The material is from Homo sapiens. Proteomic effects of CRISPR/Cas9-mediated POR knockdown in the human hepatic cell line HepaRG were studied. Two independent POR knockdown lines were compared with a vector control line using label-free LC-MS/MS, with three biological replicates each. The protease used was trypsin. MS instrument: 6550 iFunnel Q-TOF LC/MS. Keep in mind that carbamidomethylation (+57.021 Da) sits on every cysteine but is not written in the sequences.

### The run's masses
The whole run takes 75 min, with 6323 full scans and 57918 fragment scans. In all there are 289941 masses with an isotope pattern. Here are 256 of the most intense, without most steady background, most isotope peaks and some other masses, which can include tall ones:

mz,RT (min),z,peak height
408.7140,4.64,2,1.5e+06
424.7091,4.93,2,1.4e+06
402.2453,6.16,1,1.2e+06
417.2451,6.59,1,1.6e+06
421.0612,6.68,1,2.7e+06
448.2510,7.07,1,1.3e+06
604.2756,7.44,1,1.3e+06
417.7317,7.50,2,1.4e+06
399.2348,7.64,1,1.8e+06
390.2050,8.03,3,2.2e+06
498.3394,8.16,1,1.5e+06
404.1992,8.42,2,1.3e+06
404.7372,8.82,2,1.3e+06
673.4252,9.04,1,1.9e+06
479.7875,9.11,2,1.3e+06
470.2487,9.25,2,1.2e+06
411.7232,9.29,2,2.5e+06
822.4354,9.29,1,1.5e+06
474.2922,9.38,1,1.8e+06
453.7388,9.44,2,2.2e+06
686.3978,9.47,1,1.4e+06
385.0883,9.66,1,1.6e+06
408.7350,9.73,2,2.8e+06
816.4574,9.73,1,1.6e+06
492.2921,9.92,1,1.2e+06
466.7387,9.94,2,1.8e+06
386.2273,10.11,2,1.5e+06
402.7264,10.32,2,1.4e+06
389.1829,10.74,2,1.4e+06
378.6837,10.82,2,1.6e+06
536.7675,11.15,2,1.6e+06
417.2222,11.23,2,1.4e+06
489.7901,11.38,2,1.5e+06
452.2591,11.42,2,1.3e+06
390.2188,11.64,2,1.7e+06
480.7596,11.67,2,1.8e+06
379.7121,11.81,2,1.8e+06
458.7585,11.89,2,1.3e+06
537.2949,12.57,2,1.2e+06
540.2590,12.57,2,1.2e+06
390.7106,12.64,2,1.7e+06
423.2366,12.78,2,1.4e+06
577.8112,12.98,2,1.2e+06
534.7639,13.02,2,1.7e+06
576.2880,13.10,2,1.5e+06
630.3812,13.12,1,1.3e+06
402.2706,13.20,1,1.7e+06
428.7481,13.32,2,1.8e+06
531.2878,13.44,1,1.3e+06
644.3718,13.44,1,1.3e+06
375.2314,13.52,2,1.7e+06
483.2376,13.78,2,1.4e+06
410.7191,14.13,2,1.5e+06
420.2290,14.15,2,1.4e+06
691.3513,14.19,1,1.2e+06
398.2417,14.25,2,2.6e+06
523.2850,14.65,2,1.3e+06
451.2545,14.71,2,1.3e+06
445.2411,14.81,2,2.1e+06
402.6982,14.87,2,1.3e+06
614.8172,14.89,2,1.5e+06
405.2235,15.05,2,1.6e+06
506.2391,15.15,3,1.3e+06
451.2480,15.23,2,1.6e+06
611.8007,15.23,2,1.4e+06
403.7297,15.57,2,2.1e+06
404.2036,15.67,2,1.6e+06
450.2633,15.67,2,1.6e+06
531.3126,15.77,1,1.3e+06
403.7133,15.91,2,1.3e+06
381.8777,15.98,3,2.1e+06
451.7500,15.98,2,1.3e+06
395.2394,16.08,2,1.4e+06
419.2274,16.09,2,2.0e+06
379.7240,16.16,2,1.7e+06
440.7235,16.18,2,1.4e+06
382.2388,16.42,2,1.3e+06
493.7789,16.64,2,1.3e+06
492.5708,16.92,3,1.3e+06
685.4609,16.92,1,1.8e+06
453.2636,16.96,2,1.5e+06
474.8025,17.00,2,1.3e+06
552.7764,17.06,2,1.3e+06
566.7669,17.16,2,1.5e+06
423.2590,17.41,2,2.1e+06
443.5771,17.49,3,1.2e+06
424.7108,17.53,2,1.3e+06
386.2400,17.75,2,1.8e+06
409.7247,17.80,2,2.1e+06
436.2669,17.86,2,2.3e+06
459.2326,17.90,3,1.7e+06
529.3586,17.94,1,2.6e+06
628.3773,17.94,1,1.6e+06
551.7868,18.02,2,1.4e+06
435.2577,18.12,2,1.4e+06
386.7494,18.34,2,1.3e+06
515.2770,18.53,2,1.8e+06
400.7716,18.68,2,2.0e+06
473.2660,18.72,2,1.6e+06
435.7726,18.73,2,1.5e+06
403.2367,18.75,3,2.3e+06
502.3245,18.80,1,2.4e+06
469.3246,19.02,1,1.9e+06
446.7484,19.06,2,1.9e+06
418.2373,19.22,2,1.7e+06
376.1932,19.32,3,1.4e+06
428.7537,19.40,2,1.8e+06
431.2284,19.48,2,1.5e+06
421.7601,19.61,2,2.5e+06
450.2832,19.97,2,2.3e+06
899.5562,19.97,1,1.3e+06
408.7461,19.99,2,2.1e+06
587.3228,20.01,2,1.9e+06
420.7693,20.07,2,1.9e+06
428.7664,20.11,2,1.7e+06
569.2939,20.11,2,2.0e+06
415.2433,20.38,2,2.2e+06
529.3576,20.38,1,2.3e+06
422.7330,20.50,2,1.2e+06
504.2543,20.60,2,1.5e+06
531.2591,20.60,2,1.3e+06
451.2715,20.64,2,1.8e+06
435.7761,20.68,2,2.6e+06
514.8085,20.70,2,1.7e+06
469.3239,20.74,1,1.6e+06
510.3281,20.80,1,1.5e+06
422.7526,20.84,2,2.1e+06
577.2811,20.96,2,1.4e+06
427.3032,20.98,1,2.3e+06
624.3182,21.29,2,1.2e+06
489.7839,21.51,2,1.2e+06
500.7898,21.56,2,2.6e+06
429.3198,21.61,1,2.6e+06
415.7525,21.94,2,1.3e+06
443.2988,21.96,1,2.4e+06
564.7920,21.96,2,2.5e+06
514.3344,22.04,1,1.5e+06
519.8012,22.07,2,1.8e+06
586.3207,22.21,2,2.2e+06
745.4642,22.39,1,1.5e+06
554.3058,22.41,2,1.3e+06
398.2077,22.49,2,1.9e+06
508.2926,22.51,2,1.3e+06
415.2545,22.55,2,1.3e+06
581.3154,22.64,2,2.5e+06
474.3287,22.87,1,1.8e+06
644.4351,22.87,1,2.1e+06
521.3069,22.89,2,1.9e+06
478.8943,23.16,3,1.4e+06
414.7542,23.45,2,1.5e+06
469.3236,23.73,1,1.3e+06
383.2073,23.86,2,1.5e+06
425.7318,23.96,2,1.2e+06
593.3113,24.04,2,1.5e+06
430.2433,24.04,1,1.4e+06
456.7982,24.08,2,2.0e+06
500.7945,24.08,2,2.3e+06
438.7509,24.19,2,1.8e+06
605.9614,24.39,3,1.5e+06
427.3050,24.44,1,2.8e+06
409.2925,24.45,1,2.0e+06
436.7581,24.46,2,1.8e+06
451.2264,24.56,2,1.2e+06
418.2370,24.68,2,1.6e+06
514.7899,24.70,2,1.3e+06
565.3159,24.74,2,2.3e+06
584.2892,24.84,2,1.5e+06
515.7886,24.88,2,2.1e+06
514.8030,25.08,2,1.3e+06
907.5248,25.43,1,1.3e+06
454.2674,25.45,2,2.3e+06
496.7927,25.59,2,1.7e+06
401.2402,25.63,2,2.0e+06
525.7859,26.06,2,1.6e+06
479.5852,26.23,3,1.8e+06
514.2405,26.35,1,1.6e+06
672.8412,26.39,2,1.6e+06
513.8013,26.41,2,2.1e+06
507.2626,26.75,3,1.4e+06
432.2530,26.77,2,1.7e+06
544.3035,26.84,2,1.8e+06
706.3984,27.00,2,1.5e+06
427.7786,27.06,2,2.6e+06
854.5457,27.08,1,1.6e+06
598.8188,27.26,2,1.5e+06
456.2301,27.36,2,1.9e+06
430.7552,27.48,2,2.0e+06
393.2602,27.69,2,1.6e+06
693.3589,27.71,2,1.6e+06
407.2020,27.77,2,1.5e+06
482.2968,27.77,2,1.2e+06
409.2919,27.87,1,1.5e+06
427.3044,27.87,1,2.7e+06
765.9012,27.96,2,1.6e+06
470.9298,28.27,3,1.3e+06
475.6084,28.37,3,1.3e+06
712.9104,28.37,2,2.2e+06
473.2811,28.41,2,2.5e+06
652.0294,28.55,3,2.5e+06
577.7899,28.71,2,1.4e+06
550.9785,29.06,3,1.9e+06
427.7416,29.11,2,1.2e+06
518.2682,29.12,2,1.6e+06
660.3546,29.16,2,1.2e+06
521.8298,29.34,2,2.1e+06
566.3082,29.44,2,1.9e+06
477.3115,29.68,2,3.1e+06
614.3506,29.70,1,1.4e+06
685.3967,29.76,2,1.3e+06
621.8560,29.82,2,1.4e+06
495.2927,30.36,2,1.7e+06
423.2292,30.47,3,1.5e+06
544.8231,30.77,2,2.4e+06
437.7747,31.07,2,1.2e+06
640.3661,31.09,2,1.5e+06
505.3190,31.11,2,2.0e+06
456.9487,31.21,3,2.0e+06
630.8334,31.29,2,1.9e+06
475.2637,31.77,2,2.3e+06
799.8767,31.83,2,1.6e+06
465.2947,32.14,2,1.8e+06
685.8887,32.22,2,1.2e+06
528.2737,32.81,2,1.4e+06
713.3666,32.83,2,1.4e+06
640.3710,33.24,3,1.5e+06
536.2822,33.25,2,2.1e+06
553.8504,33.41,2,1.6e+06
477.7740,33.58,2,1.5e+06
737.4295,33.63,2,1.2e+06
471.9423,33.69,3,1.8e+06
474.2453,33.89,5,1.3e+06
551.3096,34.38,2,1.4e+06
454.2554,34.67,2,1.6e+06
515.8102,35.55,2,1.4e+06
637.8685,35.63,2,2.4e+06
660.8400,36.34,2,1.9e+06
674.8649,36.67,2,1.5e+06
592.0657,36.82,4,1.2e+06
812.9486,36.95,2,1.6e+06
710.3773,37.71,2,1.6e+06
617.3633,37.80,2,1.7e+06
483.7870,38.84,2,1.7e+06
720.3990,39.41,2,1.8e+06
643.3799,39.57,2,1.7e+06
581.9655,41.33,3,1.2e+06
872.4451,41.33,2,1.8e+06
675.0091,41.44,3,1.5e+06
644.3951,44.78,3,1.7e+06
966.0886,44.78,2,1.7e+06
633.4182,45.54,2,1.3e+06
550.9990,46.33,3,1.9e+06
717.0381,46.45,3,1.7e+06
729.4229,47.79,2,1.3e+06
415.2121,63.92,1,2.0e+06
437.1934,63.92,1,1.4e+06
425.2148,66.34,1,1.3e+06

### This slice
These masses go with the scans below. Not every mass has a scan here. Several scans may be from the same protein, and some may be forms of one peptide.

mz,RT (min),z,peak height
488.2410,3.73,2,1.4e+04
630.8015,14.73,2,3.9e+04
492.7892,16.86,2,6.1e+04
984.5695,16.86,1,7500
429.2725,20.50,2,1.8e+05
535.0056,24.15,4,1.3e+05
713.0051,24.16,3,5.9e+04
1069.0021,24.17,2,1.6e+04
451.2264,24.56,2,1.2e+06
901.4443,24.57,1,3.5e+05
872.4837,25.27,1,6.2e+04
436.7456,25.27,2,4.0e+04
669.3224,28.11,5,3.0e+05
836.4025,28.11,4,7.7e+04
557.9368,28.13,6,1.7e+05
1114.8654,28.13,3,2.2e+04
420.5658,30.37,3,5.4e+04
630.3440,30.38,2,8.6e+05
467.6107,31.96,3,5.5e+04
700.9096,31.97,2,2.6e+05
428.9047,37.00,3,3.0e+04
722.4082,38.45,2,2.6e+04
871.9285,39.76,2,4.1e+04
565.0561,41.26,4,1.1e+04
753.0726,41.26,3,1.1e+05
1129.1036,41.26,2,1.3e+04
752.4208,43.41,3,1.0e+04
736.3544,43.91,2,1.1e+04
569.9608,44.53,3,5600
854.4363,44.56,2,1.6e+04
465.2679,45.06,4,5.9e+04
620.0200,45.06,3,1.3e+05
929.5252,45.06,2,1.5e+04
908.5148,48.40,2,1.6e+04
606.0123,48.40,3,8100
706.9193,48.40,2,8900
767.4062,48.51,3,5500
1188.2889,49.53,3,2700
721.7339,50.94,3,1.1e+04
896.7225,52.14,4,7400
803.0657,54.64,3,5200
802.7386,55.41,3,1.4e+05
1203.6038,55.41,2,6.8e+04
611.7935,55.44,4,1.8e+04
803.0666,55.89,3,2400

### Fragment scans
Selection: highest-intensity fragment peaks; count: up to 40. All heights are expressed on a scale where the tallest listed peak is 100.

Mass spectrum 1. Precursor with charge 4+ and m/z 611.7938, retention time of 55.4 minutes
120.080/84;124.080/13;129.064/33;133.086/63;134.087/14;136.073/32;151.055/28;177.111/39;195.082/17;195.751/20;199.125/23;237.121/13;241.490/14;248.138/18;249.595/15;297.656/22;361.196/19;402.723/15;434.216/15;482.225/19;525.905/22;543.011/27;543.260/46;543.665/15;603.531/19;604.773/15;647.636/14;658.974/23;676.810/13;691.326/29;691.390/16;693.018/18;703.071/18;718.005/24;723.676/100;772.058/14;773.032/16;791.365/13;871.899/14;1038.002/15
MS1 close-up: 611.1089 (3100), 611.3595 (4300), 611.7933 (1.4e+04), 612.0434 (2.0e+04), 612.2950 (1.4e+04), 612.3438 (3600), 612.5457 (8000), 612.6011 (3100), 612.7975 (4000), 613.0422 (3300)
What each peak is: none
Best hit: no reliable match

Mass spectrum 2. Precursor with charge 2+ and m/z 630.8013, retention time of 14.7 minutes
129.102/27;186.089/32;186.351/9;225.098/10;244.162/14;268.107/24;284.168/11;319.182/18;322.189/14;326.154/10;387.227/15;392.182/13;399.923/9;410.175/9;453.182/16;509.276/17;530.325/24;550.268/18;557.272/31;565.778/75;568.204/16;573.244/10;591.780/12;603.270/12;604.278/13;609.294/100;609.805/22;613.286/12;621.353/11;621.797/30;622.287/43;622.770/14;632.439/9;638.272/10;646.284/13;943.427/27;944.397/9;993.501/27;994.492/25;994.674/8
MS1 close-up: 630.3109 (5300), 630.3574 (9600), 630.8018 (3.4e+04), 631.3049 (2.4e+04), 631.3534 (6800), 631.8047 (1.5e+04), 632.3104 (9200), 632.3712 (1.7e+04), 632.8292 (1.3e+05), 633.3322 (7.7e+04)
What each peak is: 530.33 (y5), 993.50 (y9), 565.78 (y10++), 268.11 (b2), 453.18 (b4), 568.20 (b5), 943.43 (b8), 129.10 (y1-H2O), 557.27 (y10-NH3++), 621.80 (prec-H2O++), 622.29 (prec-NH3++), 392.18 (internal DYL)
Best hit: [+43.0058]-SHGQDYLVGNK [0.80]
From: Glutathione S-transferase A1 (GSTA1, P08263) (or a close relative), if the peptide is right

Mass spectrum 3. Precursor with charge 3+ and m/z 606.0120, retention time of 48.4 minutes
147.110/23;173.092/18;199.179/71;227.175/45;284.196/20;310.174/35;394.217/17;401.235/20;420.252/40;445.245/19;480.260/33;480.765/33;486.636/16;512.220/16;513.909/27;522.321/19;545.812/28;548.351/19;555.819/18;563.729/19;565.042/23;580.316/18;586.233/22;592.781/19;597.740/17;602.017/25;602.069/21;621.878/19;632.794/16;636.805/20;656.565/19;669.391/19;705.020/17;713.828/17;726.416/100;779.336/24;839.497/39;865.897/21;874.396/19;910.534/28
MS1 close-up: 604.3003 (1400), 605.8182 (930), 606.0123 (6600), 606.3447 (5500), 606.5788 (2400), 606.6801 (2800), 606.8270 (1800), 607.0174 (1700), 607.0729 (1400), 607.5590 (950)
What each peak is: 147.11 (y1), 310.17 (y2), 522.32 (y4), 669.39 (y5), 726.42 (y6), 839.50 (y7), 420.25 (y7++), 910.53 (y8), 555.82 (y10++), 227.18 (b2), 284.20 (b3), 199.18 (a2), 173.09 (internal TA)
Best hit: IIGFSTSVTALGFVLYK [0.99]
From: Amine oxidase [flavin-containing] A (MAOA, P21397)

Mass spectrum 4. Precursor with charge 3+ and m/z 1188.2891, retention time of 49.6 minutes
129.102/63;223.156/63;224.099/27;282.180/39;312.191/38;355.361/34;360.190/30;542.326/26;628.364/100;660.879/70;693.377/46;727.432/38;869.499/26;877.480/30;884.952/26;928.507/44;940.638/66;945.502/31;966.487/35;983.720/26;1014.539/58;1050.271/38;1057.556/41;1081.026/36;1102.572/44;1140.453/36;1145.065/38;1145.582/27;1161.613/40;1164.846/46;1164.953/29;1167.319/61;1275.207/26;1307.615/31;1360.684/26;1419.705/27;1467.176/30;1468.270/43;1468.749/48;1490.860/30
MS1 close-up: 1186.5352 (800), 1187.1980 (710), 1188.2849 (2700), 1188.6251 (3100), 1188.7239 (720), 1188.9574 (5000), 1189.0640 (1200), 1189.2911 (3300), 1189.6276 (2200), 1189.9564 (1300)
What each peak is: 628.36 (y6), 727.43 (y7), 1014.54 (y10), 1161.61 (y11), 928.51 (y18++), 1145.07 (b21++), 129.10 (y1-H2O), 693.38 (y13-NH3++), 282.18 (internal LAP), 312.19 (internal TPL), 360.19 (internal PYV)
Best hit: LKPYVSYLAPESEETPLTAAQLFSEAVAPAIEK [0.60]
From: Large ribosomal subunit protein mL41 (MRPL41, Q8IXM3), if the peptide is right

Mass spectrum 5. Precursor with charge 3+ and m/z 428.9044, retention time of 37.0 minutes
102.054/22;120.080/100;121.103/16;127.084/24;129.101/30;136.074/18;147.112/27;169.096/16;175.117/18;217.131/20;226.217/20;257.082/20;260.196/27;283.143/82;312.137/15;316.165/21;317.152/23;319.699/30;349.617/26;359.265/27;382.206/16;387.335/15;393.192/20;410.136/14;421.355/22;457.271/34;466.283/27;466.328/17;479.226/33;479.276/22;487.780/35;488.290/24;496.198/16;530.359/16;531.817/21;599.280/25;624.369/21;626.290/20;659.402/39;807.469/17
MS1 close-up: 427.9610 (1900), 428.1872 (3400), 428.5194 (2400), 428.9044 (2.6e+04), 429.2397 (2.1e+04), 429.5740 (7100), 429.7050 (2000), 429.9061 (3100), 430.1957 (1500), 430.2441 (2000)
What each peak is: 147.11 (y1), 260.20 (y2), 359.27 (y3), 530.36 (y4), 659.40 (y5), 487.78 (y8++), 479.23 (b4), 626.29 (b5), 129.10 (y1-H2O), 479.28 (y8-NH3++), 283.14 (a2), 169.10 (internal PA), 316.17 (internal FPA), 102.05 (Imm-E), 120.08 (Imm-F), 136.07 (Imm-Y)
Best hit: YFPAFEK[+43.0058]VLK [0.90]
From: Glutathione S-transferase A1 (GSTA1, P08263) (or a close relative)

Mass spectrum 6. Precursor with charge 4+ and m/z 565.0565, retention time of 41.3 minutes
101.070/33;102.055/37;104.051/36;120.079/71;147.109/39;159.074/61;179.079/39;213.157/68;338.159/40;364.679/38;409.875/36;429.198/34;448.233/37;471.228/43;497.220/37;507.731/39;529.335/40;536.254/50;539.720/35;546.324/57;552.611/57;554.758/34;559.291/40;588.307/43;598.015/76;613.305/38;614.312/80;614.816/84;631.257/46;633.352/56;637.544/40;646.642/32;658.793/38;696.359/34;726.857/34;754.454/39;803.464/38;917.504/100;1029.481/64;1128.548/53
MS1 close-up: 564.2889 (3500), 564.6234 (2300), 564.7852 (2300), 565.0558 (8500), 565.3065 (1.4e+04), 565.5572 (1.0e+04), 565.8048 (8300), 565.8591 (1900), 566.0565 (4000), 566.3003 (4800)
What each peak is: 546.32 (y6), 633.35 (y7), 803.46 (y9), 917.50 (y11), 159.07 (b2), 1029.48 (b10), 1128.55 (b11), 614.31 (b12++), 104.05 (Imm-M), 120.08 (Imm-F), 614.82 (b12++ isotope)
Best hit: ASIAGHMFDVVVIGGGISGLSAAK [0.90]
From: Amine oxidase [flavin-containing] A (MAOA, P21397)

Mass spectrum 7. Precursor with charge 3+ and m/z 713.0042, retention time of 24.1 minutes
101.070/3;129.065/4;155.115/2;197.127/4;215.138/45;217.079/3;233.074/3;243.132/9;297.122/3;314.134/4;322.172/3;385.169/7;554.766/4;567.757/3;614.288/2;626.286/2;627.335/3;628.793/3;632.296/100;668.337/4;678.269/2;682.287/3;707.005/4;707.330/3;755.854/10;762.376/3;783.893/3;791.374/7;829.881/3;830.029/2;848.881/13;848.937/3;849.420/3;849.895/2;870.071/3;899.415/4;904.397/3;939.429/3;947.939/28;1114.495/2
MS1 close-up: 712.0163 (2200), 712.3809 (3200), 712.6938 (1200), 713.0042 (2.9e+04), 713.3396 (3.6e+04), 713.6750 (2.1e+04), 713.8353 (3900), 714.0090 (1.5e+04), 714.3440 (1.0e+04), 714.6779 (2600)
What each peak is: 762.38 (y6), 614.29 (y10++), 707.33 (y11++), 755.85 (y12++), 791.37 (y13++), 848.88 (y14++), 899.42 (y15++), 947.94 (y16++), 632.30 (y16+++), 243.13 (b2), 939.43 (y16-NH3++), 322.17 (b3-H2O), 215.14 (a2), 707.01 (prec-H2O+++), 217.08 (internal TD), 314.13 (internal PTD), 385.17 (internal PTDA), 101.07 (Imm-Q)
Best hit: EIPTDAPWEAQHADKWDK [0.90]
From: Amine oxidase [flavin-containing] A (MAOA, P21397)

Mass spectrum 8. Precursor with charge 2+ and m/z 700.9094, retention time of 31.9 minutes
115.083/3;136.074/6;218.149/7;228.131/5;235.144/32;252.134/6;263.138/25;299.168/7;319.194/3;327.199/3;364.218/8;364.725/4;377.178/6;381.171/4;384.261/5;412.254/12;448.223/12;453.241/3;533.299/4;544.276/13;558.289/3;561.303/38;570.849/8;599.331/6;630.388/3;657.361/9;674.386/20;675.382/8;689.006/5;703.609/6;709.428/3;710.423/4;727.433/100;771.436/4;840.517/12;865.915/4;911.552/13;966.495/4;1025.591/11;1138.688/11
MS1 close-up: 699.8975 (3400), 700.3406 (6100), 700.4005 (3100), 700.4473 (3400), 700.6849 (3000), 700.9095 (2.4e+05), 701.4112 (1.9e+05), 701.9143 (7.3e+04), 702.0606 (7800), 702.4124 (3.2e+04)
What each peak is: 218.15 (y2), 319.19 (y3), 630.39 (y6), 727.43 (y7), 364.22 (y7++), 840.52 (y8), 911.55 (y9), 1025.59 (y10), 1138.69 (y11), 263.14 (b2), 561.30 (b5), 674.39 (b6), 771.44 (b7), 709.43 (y7-H2O), 412.25 (y8-NH3++), 544.28 (b5-NH3), 657.36 (b6-NH3), 235.14 (a2), 299.17 (internal INA), 327.20 (internal VIN), 136.07 (Imm-Y)
Best hit: YVINAIPPTLTAK [0.99]
From: Amine oxidase [flavin-containing] A (MAOA, P21397)

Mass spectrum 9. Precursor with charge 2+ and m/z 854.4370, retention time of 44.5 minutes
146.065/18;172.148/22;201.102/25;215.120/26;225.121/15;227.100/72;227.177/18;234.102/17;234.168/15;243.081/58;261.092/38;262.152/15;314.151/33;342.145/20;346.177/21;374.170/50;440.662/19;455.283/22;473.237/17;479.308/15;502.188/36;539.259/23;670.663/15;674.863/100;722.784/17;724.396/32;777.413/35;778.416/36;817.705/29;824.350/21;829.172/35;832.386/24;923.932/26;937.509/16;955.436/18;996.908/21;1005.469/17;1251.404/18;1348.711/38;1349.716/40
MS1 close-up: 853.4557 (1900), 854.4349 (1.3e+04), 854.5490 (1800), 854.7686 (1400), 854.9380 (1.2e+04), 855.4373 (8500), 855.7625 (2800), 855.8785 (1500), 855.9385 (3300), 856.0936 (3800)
What each peak is: 777.41 (y7), 1348.71 (y12), 674.86 (y12++), 724.40 (y13++), 261.09 (b2), 832.39 (b7), 243.08 (b2-H2O), 342.15 (b3-H2O), 374.17 (internal PEF), 473.24 (internal VPEF), 1349.72 (y12 isotope)
Best hit: EMVPEFVVPDLTGFK [0.90]
From: Large ribosomal subunit protein mL41 (MRPL41, Q8IXM3)

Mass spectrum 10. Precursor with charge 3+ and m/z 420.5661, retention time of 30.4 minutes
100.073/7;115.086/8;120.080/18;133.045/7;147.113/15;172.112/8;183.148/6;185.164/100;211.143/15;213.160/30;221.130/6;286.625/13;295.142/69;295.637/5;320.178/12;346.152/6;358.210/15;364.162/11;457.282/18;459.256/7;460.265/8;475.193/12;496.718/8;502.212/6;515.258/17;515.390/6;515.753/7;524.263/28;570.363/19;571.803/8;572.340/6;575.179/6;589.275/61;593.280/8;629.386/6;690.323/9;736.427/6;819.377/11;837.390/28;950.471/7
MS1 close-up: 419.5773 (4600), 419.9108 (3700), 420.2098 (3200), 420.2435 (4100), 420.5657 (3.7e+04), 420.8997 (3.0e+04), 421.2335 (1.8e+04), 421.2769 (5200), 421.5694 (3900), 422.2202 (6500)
What each peak is: 147.11 (y1), 364.16 (y3), 589.28 (y5), 295.14 (y5++), 690.32 (y6), 837.39 (y7), 950.47 (y8), 524.26 (y9++), 213.16 (b2), 570.36 (b5), 346.15 (y3-H2O), 475.19 (y4-NH3), 286.63 (y5-NH3++), 819.38 (y7-H2O), 515.26 (y9-H2O++), 515.75 (y9-NH3++), 571.80 (y10-H2O++), 185.16 (a2), 183.15 (internal IP-CO), 211.14 (internal IP), 358.21 (internal PLF), 459.26 (internal PLFT), 120.08 (Imm-F)
Best hit: VIPLFTPQCGK [0.99]
From: All-trans-retinol dehydrogenase [NAD(+)] ADH1B (ADH1B, P00325) (or a close relative)

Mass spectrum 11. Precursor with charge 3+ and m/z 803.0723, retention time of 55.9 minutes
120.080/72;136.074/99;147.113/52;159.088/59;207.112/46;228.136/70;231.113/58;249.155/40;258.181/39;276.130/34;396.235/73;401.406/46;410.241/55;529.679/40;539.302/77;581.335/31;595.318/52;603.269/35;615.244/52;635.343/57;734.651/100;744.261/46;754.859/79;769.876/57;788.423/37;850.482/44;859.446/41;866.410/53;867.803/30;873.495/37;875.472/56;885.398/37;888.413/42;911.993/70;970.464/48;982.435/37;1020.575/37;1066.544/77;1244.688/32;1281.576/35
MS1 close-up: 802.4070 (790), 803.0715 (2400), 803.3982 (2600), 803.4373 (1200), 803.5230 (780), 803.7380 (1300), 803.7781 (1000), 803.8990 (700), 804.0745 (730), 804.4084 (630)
What each peak is: none
Best hit: unknown

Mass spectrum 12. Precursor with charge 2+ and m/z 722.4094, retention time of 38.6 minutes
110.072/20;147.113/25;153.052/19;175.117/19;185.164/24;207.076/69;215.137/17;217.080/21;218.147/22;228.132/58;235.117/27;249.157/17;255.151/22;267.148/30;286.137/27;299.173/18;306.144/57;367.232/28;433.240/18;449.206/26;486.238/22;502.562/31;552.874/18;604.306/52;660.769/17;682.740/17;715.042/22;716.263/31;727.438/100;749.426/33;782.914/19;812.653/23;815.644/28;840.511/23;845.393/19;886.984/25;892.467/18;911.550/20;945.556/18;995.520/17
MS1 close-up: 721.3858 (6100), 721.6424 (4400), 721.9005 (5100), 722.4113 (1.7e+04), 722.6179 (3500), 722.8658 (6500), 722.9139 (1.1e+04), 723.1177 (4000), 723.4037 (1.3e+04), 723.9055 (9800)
Compared with scan 8, the neutral mass is about 43.00 Da heavier. The peaks in common include scan 8's y2, y7, y8 and y9. Shifted by that mass: that scan's b2 to 306.14, b5 to 604.31.
What each peak is: 147.11 (y1), 218.15 (y2), 727.44 (y7), 840.51 (y8), 911.55 (y9), 207.08 (b1), 306.14 (b2), 604.31 (b5), 995.52 (b9-NH3), 299.17 (internal INA)
Best hit: [+43.0058]-YVINAIPPTLTAK [0.90]
From: Amine oxidase [flavin-containing] A (MAOA, P21397)

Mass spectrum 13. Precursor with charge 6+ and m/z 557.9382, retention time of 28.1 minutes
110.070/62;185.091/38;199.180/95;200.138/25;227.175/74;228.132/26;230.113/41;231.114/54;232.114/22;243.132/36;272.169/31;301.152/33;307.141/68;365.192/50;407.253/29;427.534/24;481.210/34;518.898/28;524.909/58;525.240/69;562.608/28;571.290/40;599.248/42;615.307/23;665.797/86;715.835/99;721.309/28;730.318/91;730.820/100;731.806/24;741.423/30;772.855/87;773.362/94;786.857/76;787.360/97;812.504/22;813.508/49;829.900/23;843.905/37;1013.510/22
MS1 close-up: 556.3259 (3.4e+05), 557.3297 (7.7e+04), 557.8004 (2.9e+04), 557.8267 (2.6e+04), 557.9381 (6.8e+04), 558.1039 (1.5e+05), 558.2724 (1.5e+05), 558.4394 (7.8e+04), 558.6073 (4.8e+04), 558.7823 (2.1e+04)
What each peak is: 307.14 (y2), 599.25 (y4), 665.80 (y10++), 730.32 (y11++), 786.86 (y12++), 524.91 (y12+++), 562.61 (y13+++), 228.13 (b2), 365.19 (b3), 1013.51 (b9), 571.29 (b10++), 715.84 (b13++), 772.86 (b14++), 721.31 (y11-H2O++), 200.14 (a2), 199.18 (internal II-CO), 227.18 (internal II), 243.13 (internal IE), 110.07 (Imm-H), 525.24 (y12+++ isotope), 730.82 (y11++ isotope), 773.36 (b14++ isotope), 787.36 (y12++ isotope)
Best hit: LNHPVTHVDQSSDNIIIETLNHEHYECK [0.90]
From: Amine oxidase [flavin-containing] A (MAOA, P21397)

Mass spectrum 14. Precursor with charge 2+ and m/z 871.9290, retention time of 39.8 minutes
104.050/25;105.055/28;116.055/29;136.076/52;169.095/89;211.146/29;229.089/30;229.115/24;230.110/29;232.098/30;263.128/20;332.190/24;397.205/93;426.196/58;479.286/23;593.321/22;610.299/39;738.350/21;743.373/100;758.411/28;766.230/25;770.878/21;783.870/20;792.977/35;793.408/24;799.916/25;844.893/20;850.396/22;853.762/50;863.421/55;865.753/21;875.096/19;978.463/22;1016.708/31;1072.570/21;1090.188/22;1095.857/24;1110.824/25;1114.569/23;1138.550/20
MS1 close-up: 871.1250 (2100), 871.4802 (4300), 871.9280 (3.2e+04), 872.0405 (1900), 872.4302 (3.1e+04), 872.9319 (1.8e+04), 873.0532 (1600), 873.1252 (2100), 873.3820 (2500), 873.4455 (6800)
What each peak is: none
Best hit: unknown

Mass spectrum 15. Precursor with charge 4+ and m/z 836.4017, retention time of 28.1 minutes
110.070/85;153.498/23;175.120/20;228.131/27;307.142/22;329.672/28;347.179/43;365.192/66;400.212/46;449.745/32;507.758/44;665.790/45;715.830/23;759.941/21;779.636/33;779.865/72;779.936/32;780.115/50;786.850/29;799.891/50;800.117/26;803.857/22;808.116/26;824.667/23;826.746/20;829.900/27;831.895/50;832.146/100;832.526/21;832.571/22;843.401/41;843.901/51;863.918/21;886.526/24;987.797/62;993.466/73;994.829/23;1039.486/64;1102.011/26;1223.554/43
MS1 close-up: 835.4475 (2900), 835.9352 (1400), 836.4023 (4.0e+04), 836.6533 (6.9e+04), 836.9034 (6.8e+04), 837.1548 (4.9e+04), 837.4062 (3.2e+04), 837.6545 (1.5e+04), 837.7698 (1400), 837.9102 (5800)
Same neutral mass as scan 13, at another charge and at about the same time. The peaks in common include scan 13's b2, b3, b13++, y2, y10++ and y12++.
What each peak is: 307.14 (y2), 665.79 (y10++), 786.85 (y12++), 843.40 (y13++), 993.47 (y25+++), 228.13 (b2), 365.19 (b3), 400.21 (b7++), 449.75 (b8++), 715.83 (b13++), 826.75 (b22+++), 347.18 (b3-H2O), 831.90 (prec-H2O++++), 832.15 (prec-NH3++++), 110.07 (Imm-H), 843.90 (y13++ isotope)
Best hit: LNHPVTHVDQSSDNIIIETLNHEHYECK [0.90]
From: Amine oxidase [flavin-containing] A (MAOA, P21397)

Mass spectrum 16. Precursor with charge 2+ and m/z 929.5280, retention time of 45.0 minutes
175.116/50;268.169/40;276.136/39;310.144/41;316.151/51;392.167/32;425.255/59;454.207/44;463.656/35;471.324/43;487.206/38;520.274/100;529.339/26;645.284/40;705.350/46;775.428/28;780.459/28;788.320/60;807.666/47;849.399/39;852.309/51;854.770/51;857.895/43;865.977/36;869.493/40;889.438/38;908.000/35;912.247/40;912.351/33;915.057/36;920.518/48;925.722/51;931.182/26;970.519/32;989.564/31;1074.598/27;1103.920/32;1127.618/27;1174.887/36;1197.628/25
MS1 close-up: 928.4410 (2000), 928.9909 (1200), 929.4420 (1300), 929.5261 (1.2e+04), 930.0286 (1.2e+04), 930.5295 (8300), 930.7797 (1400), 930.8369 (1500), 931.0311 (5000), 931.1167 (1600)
What each peak is: 520.27 (y4), 869.49 (y7), 970.52 (y8), 775.43 (b7), 989.56 (b9), 920.52 (prec-H2O++)
Best hit: KFSLDALITHVLPFEK [0.90]
From: All-trans-retinol dehydrogenase [NAD(+)] ADH1B (ADH1B, P00325) (or a close relative)

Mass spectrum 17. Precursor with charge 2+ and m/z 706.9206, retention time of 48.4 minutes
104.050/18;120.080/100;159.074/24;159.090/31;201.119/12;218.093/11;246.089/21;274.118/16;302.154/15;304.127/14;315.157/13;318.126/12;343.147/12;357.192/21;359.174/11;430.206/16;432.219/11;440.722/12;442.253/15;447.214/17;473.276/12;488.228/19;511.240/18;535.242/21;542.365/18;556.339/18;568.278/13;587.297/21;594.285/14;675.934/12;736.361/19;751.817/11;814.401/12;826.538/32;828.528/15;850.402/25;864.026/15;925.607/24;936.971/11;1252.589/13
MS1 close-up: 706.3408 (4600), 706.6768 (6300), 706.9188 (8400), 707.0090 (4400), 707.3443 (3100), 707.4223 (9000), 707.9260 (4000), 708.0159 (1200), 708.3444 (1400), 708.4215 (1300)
What each peak is: 826.54 (y8), 925.61 (y9), 556.34 (y10++), 302.15 (b3), 488.23 (b4), 587.30 (b5), 357.19 (internal GLW), 104.05 (Imm-M), 159.09 (Imm-W)
Best hit: MGLWVTAPIALLK [0.90]
From: CDP-diacylglycerol--inositol 3-phosphatidyltransferase (CDIPT, O14735)

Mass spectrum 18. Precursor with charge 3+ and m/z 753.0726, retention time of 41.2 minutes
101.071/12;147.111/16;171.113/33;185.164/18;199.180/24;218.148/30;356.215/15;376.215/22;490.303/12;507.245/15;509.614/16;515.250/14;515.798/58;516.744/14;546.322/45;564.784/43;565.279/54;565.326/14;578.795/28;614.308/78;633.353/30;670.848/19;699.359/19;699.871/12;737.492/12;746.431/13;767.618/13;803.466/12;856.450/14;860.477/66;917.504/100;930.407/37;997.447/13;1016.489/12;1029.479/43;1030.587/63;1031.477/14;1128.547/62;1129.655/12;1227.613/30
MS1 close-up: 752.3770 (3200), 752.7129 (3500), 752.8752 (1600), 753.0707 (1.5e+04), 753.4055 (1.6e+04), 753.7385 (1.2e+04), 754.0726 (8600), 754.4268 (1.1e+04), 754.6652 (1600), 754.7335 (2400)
Same neutral mass as scan 6, in a different charge state and at about the same time. Recurring here: scan 6's b10, b11, b12++, y6, y7, y9 and y11.
What each peak is: 147.11 (y1), 218.15 (y2), 376.22 (y4), 546.32 (y6), 633.35 (y7), 746.43 (y8), 803.47 (y9), 860.48 (y10), 917.50 (y11), 1030.59 (y12), 515.80 (y12++), 1129.66 (y13), 565.33 (y13++), 930.41 (b9), 1029.48 (b10), 515.25 (b10++), 1128.55 (b11), 564.78 (b11++), 1227.61 (b12), 614.31 (b12++), 670.85 (b13++), 699.36 (b14++), 856.45 (b18++), 171.11 (internal IG)
Best hit: ASIAGHMFDVVVIGGGISGLSAAK [0.99]
From: Amine oxidase [flavin-containing] A (MAOA, P21397)

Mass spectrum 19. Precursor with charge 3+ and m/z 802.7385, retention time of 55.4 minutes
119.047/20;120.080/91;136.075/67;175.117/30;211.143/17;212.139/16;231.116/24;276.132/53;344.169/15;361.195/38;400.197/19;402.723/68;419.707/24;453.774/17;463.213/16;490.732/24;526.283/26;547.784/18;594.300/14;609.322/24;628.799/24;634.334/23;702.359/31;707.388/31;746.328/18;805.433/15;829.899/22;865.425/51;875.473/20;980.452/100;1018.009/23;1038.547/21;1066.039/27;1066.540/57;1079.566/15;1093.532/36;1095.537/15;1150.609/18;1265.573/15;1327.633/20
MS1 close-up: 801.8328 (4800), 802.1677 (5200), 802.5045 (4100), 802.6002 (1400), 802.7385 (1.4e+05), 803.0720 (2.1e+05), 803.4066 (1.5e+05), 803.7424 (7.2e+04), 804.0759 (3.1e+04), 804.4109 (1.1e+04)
What each peak is: 175.12 (y1), 361.20 (y2), 702.36 (y5), 865.43 (y6), 980.45 (y7), 490.73 (y7++), 1093.53 (y8), 628.80 (y9++), 1327.63 (y10), 1066.04 (y17++), 276.13 (b3), 1079.57 (b10), 1150.61 (b11), 344.17 (y2-NH3), 211.14 (internal PI), 400.20 (internal VWN), 463.21 (internal AYLD), 594.30 (internal PPVWN), 120.08 (Imm-F), 136.08 (Imm-Y), 1066.54 (y17++ isotope)
Best hit: GAFPPVWNPIAYLDYNNLWR [0.90]
From: Amine oxidase [flavin-containing] A (MAOA, P21397)

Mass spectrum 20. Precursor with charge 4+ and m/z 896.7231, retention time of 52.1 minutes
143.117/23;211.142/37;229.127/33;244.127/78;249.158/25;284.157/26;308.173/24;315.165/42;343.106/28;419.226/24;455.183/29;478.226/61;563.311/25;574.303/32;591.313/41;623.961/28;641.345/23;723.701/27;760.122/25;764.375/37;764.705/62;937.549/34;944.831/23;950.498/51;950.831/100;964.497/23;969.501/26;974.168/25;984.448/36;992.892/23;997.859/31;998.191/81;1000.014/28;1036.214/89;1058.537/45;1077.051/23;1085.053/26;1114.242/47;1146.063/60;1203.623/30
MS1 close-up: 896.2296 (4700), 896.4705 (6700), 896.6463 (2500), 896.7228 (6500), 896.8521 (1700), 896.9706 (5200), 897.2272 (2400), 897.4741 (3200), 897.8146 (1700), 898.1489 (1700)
What each peak is: none
Best hit: unknown

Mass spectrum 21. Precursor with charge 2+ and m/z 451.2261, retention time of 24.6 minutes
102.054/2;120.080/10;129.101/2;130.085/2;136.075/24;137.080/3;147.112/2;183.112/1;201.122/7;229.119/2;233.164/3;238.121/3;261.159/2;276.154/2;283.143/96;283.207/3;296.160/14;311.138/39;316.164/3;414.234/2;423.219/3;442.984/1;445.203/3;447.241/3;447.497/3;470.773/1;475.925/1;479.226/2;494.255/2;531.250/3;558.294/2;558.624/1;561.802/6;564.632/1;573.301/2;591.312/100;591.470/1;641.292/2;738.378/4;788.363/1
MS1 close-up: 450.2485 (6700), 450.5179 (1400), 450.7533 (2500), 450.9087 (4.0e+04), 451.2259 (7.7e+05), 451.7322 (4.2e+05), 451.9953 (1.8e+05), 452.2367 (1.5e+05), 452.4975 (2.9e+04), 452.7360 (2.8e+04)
Compared with scan 5, this peptide measures about 383.25 Da lighter. Recurring here: that scan's b4 and y1. Shifted by that mass, divided by the ion's charge: scan 5's y5 to 276.15 (y2 here), y8++ to 296.16 (y5++ here).
What each peak is: 147.11 (y1), 276.15 (y2), 423.22 (y3), 494.26 (y4), 591.31 (y5), 296.16 (y5++), 738.38 (y6), 311.14 (b2), 479.23 (b4), 129.10 (y1-H2O), 130.09 (y1-NH3), 573.30 (y5-H2O), 283.14 (a2), 316.16 (internal FPA), 445.20 (internal PAFE), 102.05 (Imm-E), 120.08 (Imm-F), 136.08 (Imm-Y), 137.08 (Imm-Y isotope)
Best hit: YFPAFEK [0.99]
From: Glutathione S-transferase A1 (GSTA1, P08263) (or a close relative)

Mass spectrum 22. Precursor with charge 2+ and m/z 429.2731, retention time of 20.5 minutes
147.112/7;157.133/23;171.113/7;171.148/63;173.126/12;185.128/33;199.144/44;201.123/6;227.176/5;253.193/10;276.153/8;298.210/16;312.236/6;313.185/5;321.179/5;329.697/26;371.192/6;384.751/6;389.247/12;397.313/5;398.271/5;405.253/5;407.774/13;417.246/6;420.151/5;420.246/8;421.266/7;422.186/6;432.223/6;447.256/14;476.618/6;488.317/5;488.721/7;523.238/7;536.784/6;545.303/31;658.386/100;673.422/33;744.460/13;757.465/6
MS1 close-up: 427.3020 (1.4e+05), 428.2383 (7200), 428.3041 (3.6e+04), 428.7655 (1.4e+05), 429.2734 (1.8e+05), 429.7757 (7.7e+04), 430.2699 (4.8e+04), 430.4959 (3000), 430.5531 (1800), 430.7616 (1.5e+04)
What each peak is: 147.11 (y1), 276.15 (y2), 447.26 (y3), 673.42 (y5), 744.46 (y6), 185.13 (b2), 298.21 (b3), 157.13 (a2), 398.27 (internal LIK[+43.0058])
Best hit: LALIK[+43.0058]EK [0.65] / IALIK[+43.0058]EK [0.25]
The I/L forms fit the peaks equally well.
From: Glutathione S-transferase A1 (GSTA1, P08263) (or a close relative)

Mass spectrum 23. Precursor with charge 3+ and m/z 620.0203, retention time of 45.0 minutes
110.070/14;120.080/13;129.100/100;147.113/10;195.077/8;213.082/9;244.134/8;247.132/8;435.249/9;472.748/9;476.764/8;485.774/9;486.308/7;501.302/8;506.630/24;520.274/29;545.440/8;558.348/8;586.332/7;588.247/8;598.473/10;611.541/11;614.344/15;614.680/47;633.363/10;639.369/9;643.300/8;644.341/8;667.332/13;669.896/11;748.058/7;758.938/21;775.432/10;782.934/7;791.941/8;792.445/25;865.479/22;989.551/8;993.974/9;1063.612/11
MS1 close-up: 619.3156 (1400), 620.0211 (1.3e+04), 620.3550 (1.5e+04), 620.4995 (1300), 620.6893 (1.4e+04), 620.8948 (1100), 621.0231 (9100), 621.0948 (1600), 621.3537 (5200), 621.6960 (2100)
Same neutral mass as scan 16, in a different charge state and at about the same time. The peaks in common include that scan's b7, b9 and y4.
What each peak is: 147.11 (y1), 520.27 (y4), 633.36 (y5), 435.25 (y7++), 485.77 (y8++), 865.48 (y15++), 775.43 (b7), 989.55 (b9), 669.90 (b12++), 791.94 (b14++), 476.76 (y8-H2O++), 644.34 (b6-H2O), 782.93 (b14-H2O++), 614.34 (prec-NH3+++), 110.07 (Imm-H), 120.08 (Imm-F)
Best hit: KFSLDALITHVLPFEK [0.99]
From: All-trans-retinol dehydrogenase [NAD(+)] ADH1B (ADH1B, P00325) (or a close relative)

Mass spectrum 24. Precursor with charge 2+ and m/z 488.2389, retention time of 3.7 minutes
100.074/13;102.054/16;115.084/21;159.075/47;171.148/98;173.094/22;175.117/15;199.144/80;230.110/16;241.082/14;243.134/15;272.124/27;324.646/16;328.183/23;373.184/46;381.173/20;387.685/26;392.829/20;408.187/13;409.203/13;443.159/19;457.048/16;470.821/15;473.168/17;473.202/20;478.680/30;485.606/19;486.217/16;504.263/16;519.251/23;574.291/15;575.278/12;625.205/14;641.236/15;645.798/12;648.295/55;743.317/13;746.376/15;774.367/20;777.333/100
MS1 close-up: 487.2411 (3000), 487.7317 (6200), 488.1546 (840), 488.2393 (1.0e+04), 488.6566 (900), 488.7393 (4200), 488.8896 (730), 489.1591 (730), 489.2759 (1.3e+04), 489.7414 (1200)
What each peak is: 175.12 (y1), 519.25 (y4), 648.30 (y5), 324.65 (y5++), 777.33 (y6), 199.14 (b2), 328.18 (b3), 373.18 (y3-H2O), 171.15 (a2), 486.22 (internal VEEQ), 102.05 (Imm-E)
Best hit: VVEEQESR [0.98]
From: Complement C4-A (C4A, P0C0L4) (or a close relative)

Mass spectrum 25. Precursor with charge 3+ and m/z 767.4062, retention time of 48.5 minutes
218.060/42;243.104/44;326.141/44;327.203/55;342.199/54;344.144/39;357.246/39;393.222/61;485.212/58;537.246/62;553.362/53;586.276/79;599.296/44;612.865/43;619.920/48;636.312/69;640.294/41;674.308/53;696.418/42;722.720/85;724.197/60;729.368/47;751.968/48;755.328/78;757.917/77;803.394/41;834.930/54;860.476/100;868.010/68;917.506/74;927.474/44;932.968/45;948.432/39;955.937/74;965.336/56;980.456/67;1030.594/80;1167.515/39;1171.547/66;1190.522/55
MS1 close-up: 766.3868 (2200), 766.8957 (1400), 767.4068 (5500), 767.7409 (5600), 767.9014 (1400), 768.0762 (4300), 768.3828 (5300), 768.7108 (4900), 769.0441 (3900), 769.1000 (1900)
What each peak is: none
Best hit: unassigned

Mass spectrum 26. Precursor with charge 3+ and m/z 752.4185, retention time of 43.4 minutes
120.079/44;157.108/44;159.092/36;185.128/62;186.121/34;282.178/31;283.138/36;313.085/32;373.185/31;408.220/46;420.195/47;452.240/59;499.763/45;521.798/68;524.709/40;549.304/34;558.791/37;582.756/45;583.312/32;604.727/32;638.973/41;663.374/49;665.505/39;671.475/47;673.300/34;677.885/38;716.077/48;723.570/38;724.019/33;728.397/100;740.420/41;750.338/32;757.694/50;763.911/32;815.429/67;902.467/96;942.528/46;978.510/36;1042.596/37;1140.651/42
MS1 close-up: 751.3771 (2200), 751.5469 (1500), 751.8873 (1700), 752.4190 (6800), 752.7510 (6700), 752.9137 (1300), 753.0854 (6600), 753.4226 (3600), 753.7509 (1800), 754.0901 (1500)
What each peak is: 728.40 (y7), 815.43 (y8), 408.22 (y8++), 902.47 (y9), 942.53 (b9), 1140.65 (b11), 157.11 (y1-H2O), 282.18 (internal PLA)
Best hit: VLGPLADYLVVNVSSPNTAGLR [0.60]
From: Dihydroorotate dehydrogenase (quinone), mitochondrial (DHODH, Q02127), if the peptide is right

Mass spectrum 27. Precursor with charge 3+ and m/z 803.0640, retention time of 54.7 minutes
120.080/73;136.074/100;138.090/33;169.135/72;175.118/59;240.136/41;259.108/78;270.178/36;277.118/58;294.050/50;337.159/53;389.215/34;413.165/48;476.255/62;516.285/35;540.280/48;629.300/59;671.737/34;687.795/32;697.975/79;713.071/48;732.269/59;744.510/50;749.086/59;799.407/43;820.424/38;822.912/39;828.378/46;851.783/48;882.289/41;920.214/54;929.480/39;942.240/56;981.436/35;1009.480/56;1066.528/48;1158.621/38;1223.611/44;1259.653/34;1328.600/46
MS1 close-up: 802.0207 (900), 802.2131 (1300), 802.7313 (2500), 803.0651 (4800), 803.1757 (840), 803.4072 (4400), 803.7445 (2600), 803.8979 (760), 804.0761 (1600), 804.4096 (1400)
What each peak is: none
Best hit: no peptide assigned

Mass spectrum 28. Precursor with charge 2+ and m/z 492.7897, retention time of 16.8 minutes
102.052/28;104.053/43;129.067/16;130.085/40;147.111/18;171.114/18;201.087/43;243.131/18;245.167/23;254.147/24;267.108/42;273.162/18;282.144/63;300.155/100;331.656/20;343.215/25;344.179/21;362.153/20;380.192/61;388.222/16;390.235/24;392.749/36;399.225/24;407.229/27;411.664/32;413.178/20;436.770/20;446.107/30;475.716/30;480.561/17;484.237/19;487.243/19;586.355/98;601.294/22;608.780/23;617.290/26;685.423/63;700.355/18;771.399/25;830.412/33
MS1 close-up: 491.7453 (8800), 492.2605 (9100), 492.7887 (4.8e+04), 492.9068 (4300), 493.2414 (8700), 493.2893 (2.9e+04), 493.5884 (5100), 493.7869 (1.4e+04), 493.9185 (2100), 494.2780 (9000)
What each peak is: 147.11 (y1), 390.24 (y3), 586.36 (y5), 685.42 (y6), 343.22 (y6++), 392.75 (y7++), 201.09 (b2), 300.16 (b3), 399.23 (b4), 130.09 (y1-NH3), 282.14 (b3-H2O)
Best hit: [+42.0106]-ASVVPVKDK [0.99]
From: a variant or close relative of ATP synthase F(0) complex subunit f, mitochondrial (ATP5MF, P56134)

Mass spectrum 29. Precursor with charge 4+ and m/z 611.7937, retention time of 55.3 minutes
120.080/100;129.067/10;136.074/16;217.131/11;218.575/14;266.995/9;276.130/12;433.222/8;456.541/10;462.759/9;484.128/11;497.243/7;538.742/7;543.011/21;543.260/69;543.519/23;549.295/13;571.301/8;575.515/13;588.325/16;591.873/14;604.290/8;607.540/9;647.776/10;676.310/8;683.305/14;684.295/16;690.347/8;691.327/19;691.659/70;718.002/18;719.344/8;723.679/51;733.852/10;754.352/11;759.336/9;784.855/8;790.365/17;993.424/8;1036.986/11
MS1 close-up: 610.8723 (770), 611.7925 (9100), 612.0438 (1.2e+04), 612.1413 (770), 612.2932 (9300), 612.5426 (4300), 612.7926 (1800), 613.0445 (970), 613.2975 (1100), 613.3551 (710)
What each peak is: 588.33 (y4), 433.22 (y6++), 647.78 (y9++), 683.31 (y10++), 543.01 (y17++++), 129.07 (b2), 276.13 (b3), 571.30 (y4-NH3), 607.54 (prec-NH3++++), 120.08 (Imm-F), 136.07 (Imm-Y)
Best hit: GAFPPVWNPIAYLDYNNLWR plus a calcium ion in place of two protons (+37.947 Da), site not determined [0.40]
From: Amine oxidase [flavin-containing] A (MAOA, P21397), if the peptide is right

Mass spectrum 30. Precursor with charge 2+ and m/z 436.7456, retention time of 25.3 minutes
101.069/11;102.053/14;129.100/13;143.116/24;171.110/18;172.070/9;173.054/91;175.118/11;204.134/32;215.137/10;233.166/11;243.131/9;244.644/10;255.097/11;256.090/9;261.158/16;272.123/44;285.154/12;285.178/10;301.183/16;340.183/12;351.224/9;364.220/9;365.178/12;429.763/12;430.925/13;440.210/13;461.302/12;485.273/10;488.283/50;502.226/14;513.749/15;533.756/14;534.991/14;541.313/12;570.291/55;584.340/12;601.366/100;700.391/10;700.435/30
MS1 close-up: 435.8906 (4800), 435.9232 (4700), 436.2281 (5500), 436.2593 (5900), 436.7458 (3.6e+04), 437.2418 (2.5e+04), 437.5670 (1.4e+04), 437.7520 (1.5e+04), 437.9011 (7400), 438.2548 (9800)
What each peak is: 204.13 (y2), 488.28 (y5), 244.64 (y5++), 601.37 (y6), 301.18 (y6++), 700.44 (y7), 173.05 (b1), 272.12 (b2), 584.34 (y6-NH3), 172.07 (internal NG), 285.15 (internal LNG)
Best hit: [+43.0058]-EVLNGLGK [0.90]
From: Amine oxidase [flavin-containing] A (MAOA, P21397)

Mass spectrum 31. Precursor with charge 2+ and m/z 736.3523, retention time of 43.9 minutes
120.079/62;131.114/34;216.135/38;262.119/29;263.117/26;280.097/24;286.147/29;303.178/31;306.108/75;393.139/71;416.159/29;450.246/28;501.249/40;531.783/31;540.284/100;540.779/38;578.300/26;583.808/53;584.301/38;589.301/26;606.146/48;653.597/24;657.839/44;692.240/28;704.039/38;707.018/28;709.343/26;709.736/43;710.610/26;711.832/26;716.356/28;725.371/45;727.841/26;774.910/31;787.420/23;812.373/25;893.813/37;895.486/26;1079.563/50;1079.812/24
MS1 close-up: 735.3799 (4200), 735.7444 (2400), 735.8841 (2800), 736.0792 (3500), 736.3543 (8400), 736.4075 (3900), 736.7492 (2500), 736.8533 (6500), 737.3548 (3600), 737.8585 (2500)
What each peak is: 303.18 (y2), 450.25 (y3), 578.30 (y5), 725.37 (y6), 895.49 (y8), 1079.56 (y10), 540.28 (y10++), 583.81 (y11++), 306.11 (b2), 393.14 (b3), 286.15 (y2-NH3), 727.84 (prec-NH3++), 120.08 (Imm-F)
Best hit: [+43.0058]-DFSPSGIFGAFQR [0.85]
From: ATP synthase F(0) complex subunit f, mitochondrial (ATP5MF, P56134)

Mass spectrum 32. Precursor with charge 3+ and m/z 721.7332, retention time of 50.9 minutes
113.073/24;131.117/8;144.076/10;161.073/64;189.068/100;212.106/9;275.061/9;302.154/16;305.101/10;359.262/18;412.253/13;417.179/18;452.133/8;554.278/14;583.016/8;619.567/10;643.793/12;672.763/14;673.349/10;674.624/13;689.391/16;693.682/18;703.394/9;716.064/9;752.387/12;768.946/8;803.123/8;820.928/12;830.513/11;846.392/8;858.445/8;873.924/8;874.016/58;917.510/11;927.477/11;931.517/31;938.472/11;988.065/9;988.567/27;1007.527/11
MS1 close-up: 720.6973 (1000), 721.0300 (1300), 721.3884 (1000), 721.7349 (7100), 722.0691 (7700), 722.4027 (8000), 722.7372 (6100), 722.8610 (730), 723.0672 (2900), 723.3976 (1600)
What each peak is: 359.26 (y3), 830.51 (y7), 768.95 (y13++), 874.02 (y15++), 931.52 (y16++), 988.07 (y17++), 189.07 (b2), 302.15 (b3), 417.18 (b4), 161.07 (a2), 716.06 (prec-NH3+++)
Best hit: GMLDPLEVHLLDFPNIVIK [0.90]
From: Pre-mRNA-processing-splicing factor 8 (PRPF8, Q6P2Q9)

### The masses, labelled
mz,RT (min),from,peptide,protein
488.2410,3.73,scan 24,VVEEQESR,C4A (or a close relative)
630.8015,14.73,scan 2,[+43.0058]-SHGQDYLVGNK (uncertain),"GSTA1 (or a close relative), if the peptide is right"
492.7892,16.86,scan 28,[+42.0106]-ASVVPVKDK,a variant or close relative of ATP5MF
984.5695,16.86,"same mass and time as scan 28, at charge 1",[+42.0106]-ASVVPVKDK,a variant or close relative of ATP5MF
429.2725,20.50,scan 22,LALIK[+43.0058]EK (I or L uncertain),GSTA1 (or a close relative)
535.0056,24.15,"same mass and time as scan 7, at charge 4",EIPTDAPWEAQHADKWDK,MAOA
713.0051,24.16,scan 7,EIPTDAPWEAQHADKWDK,MAOA
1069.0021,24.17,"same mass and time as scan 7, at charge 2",EIPTDAPWEAQHADKWDK,MAOA
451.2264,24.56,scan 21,YFPAFEK,GSTA1 (or a close relative)
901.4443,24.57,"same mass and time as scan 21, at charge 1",YFPAFEK,GSTA1 (or a close relative)
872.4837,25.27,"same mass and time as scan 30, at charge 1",[+43.0058]-EVLNGLGK,MAOA
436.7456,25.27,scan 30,[+43.0058]-EVLNGLGK,MAOA
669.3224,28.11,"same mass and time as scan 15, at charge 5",LNHPVTHVDQSSDNIIIETLNHEHYECK,MAOA
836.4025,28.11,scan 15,LNHPVTHVDQSSDNIIIETLNHEHYECK,MAOA
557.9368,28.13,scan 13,LNHPVTHVDQSSDNIIIETLNHEHYECK,MAOA
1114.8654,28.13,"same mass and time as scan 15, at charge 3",LNHPVTHVDQSSDNIIIETLNHEHYECK,MAOA
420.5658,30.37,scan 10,VIPLFTPQCGK,ADH1B (or a close relative)
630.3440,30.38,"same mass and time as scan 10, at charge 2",VIPLFTPQCGK,ADH1B (or a close relative)
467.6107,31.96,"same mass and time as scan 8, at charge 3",YVINAIPPTLTAK,MAOA
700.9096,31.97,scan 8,YVINAIPPTLTAK,MAOA
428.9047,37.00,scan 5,YFPAFEK[+43.0058]VLK,GSTA1 (or a close relative)
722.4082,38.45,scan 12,[+43.0058]-YVINAIPPTLTAK,MAOA
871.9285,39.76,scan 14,unlabelled,-
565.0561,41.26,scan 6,ASIAGHMFDVVVIGGGISGLSAAK,MAOA
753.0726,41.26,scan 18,ASIAGHMFDVVVIGGGISGLSAAK,MAOA
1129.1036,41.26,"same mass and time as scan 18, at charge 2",ASIAGHMFDVVVIGGGISGLSAAK,MAOA
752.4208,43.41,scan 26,VLGPLADYLVVNVSSPNTAGLR (uncertain),"DHODH, if the peptide is right"
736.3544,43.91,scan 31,[+43.0058]-DFSPSGIFGAFQR,ATP5MF
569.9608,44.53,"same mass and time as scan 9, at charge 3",EMVPEFVVPDLTGFK,MRPL41
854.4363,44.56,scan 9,EMVPEFVVPDLTGFK,MRPL41
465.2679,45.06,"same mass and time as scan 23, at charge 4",KFSLDALITHVLPFEK,ADH1B (or a close relative)
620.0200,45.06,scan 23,KFSLDALITHVLPFEK,ADH1B (or a close relative)
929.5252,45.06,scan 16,KFSLDALITHVLPFEK,ADH1B (or a close relative)
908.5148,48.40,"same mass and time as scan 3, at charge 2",IIGFSTSVTALGFVLYK,MAOA
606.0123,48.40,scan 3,IIGFSTSVTALGFVLYK,MAOA
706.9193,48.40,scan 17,MGLWVTAPIALLK,CDIPT
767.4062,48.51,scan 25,unlabelled,-
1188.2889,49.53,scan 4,LKPYVSYLAPESEETPLTAAQLFSEAVAPAIEK (uncertain),"MRPL41, if the peptide is right"
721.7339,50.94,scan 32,GMLDPLEVHLLDFPNIVIK,PRPF8
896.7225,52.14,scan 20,unlabelled,-
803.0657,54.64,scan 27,unlabelled,-
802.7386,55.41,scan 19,GAFPPVWNPIAYLDYNNLWR,MAOA
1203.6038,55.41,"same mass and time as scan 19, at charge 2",GAFPPVWNPIAYLDYNNLWR,MAOA
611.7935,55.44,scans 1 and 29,GAFPPVWNPIAYLDYNNLWR with a calcium ion in place of two protons (+37.947 Da) (unlocalised) (only a guess),"MAOA, if the peptide is right"
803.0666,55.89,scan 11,unlabelled,-

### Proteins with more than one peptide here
- Scans 3, 6, 7, 8, 12, 13, 15, 18, 19 and 30: 7 peptides of Amine oxidase [flavin-containing] A (MAOA, P21397). These scans cover residues 7-30, 110-129, 137-154, 240-280, 458-465 and 504-520 of its 527 residues. Scan 29 may belong here too.
- Scans 5, 21 and 22: 3 peptides of Glutathione S-transferase A1 (GSTA1, P08263). These scans cover residues 121-127 and 132-141 of its 222 residues. Each could also come from a close relative. Scan 2 may belong here too.
- Scans 10, 16 and 23: 2 peptides of All-trans-retinol dehydrogenase [NAD(+)] ADH1B (ADH1B, P00325). These scans cover residues 90-100 and 340-355 of its 375 residues. Each could also come from a close relative.
- Scans 28 and 31: 2 peptides of ATP synthase F(0) complex subunit f, mitochondrial (ATP5MF, P56134) or of its close relatives.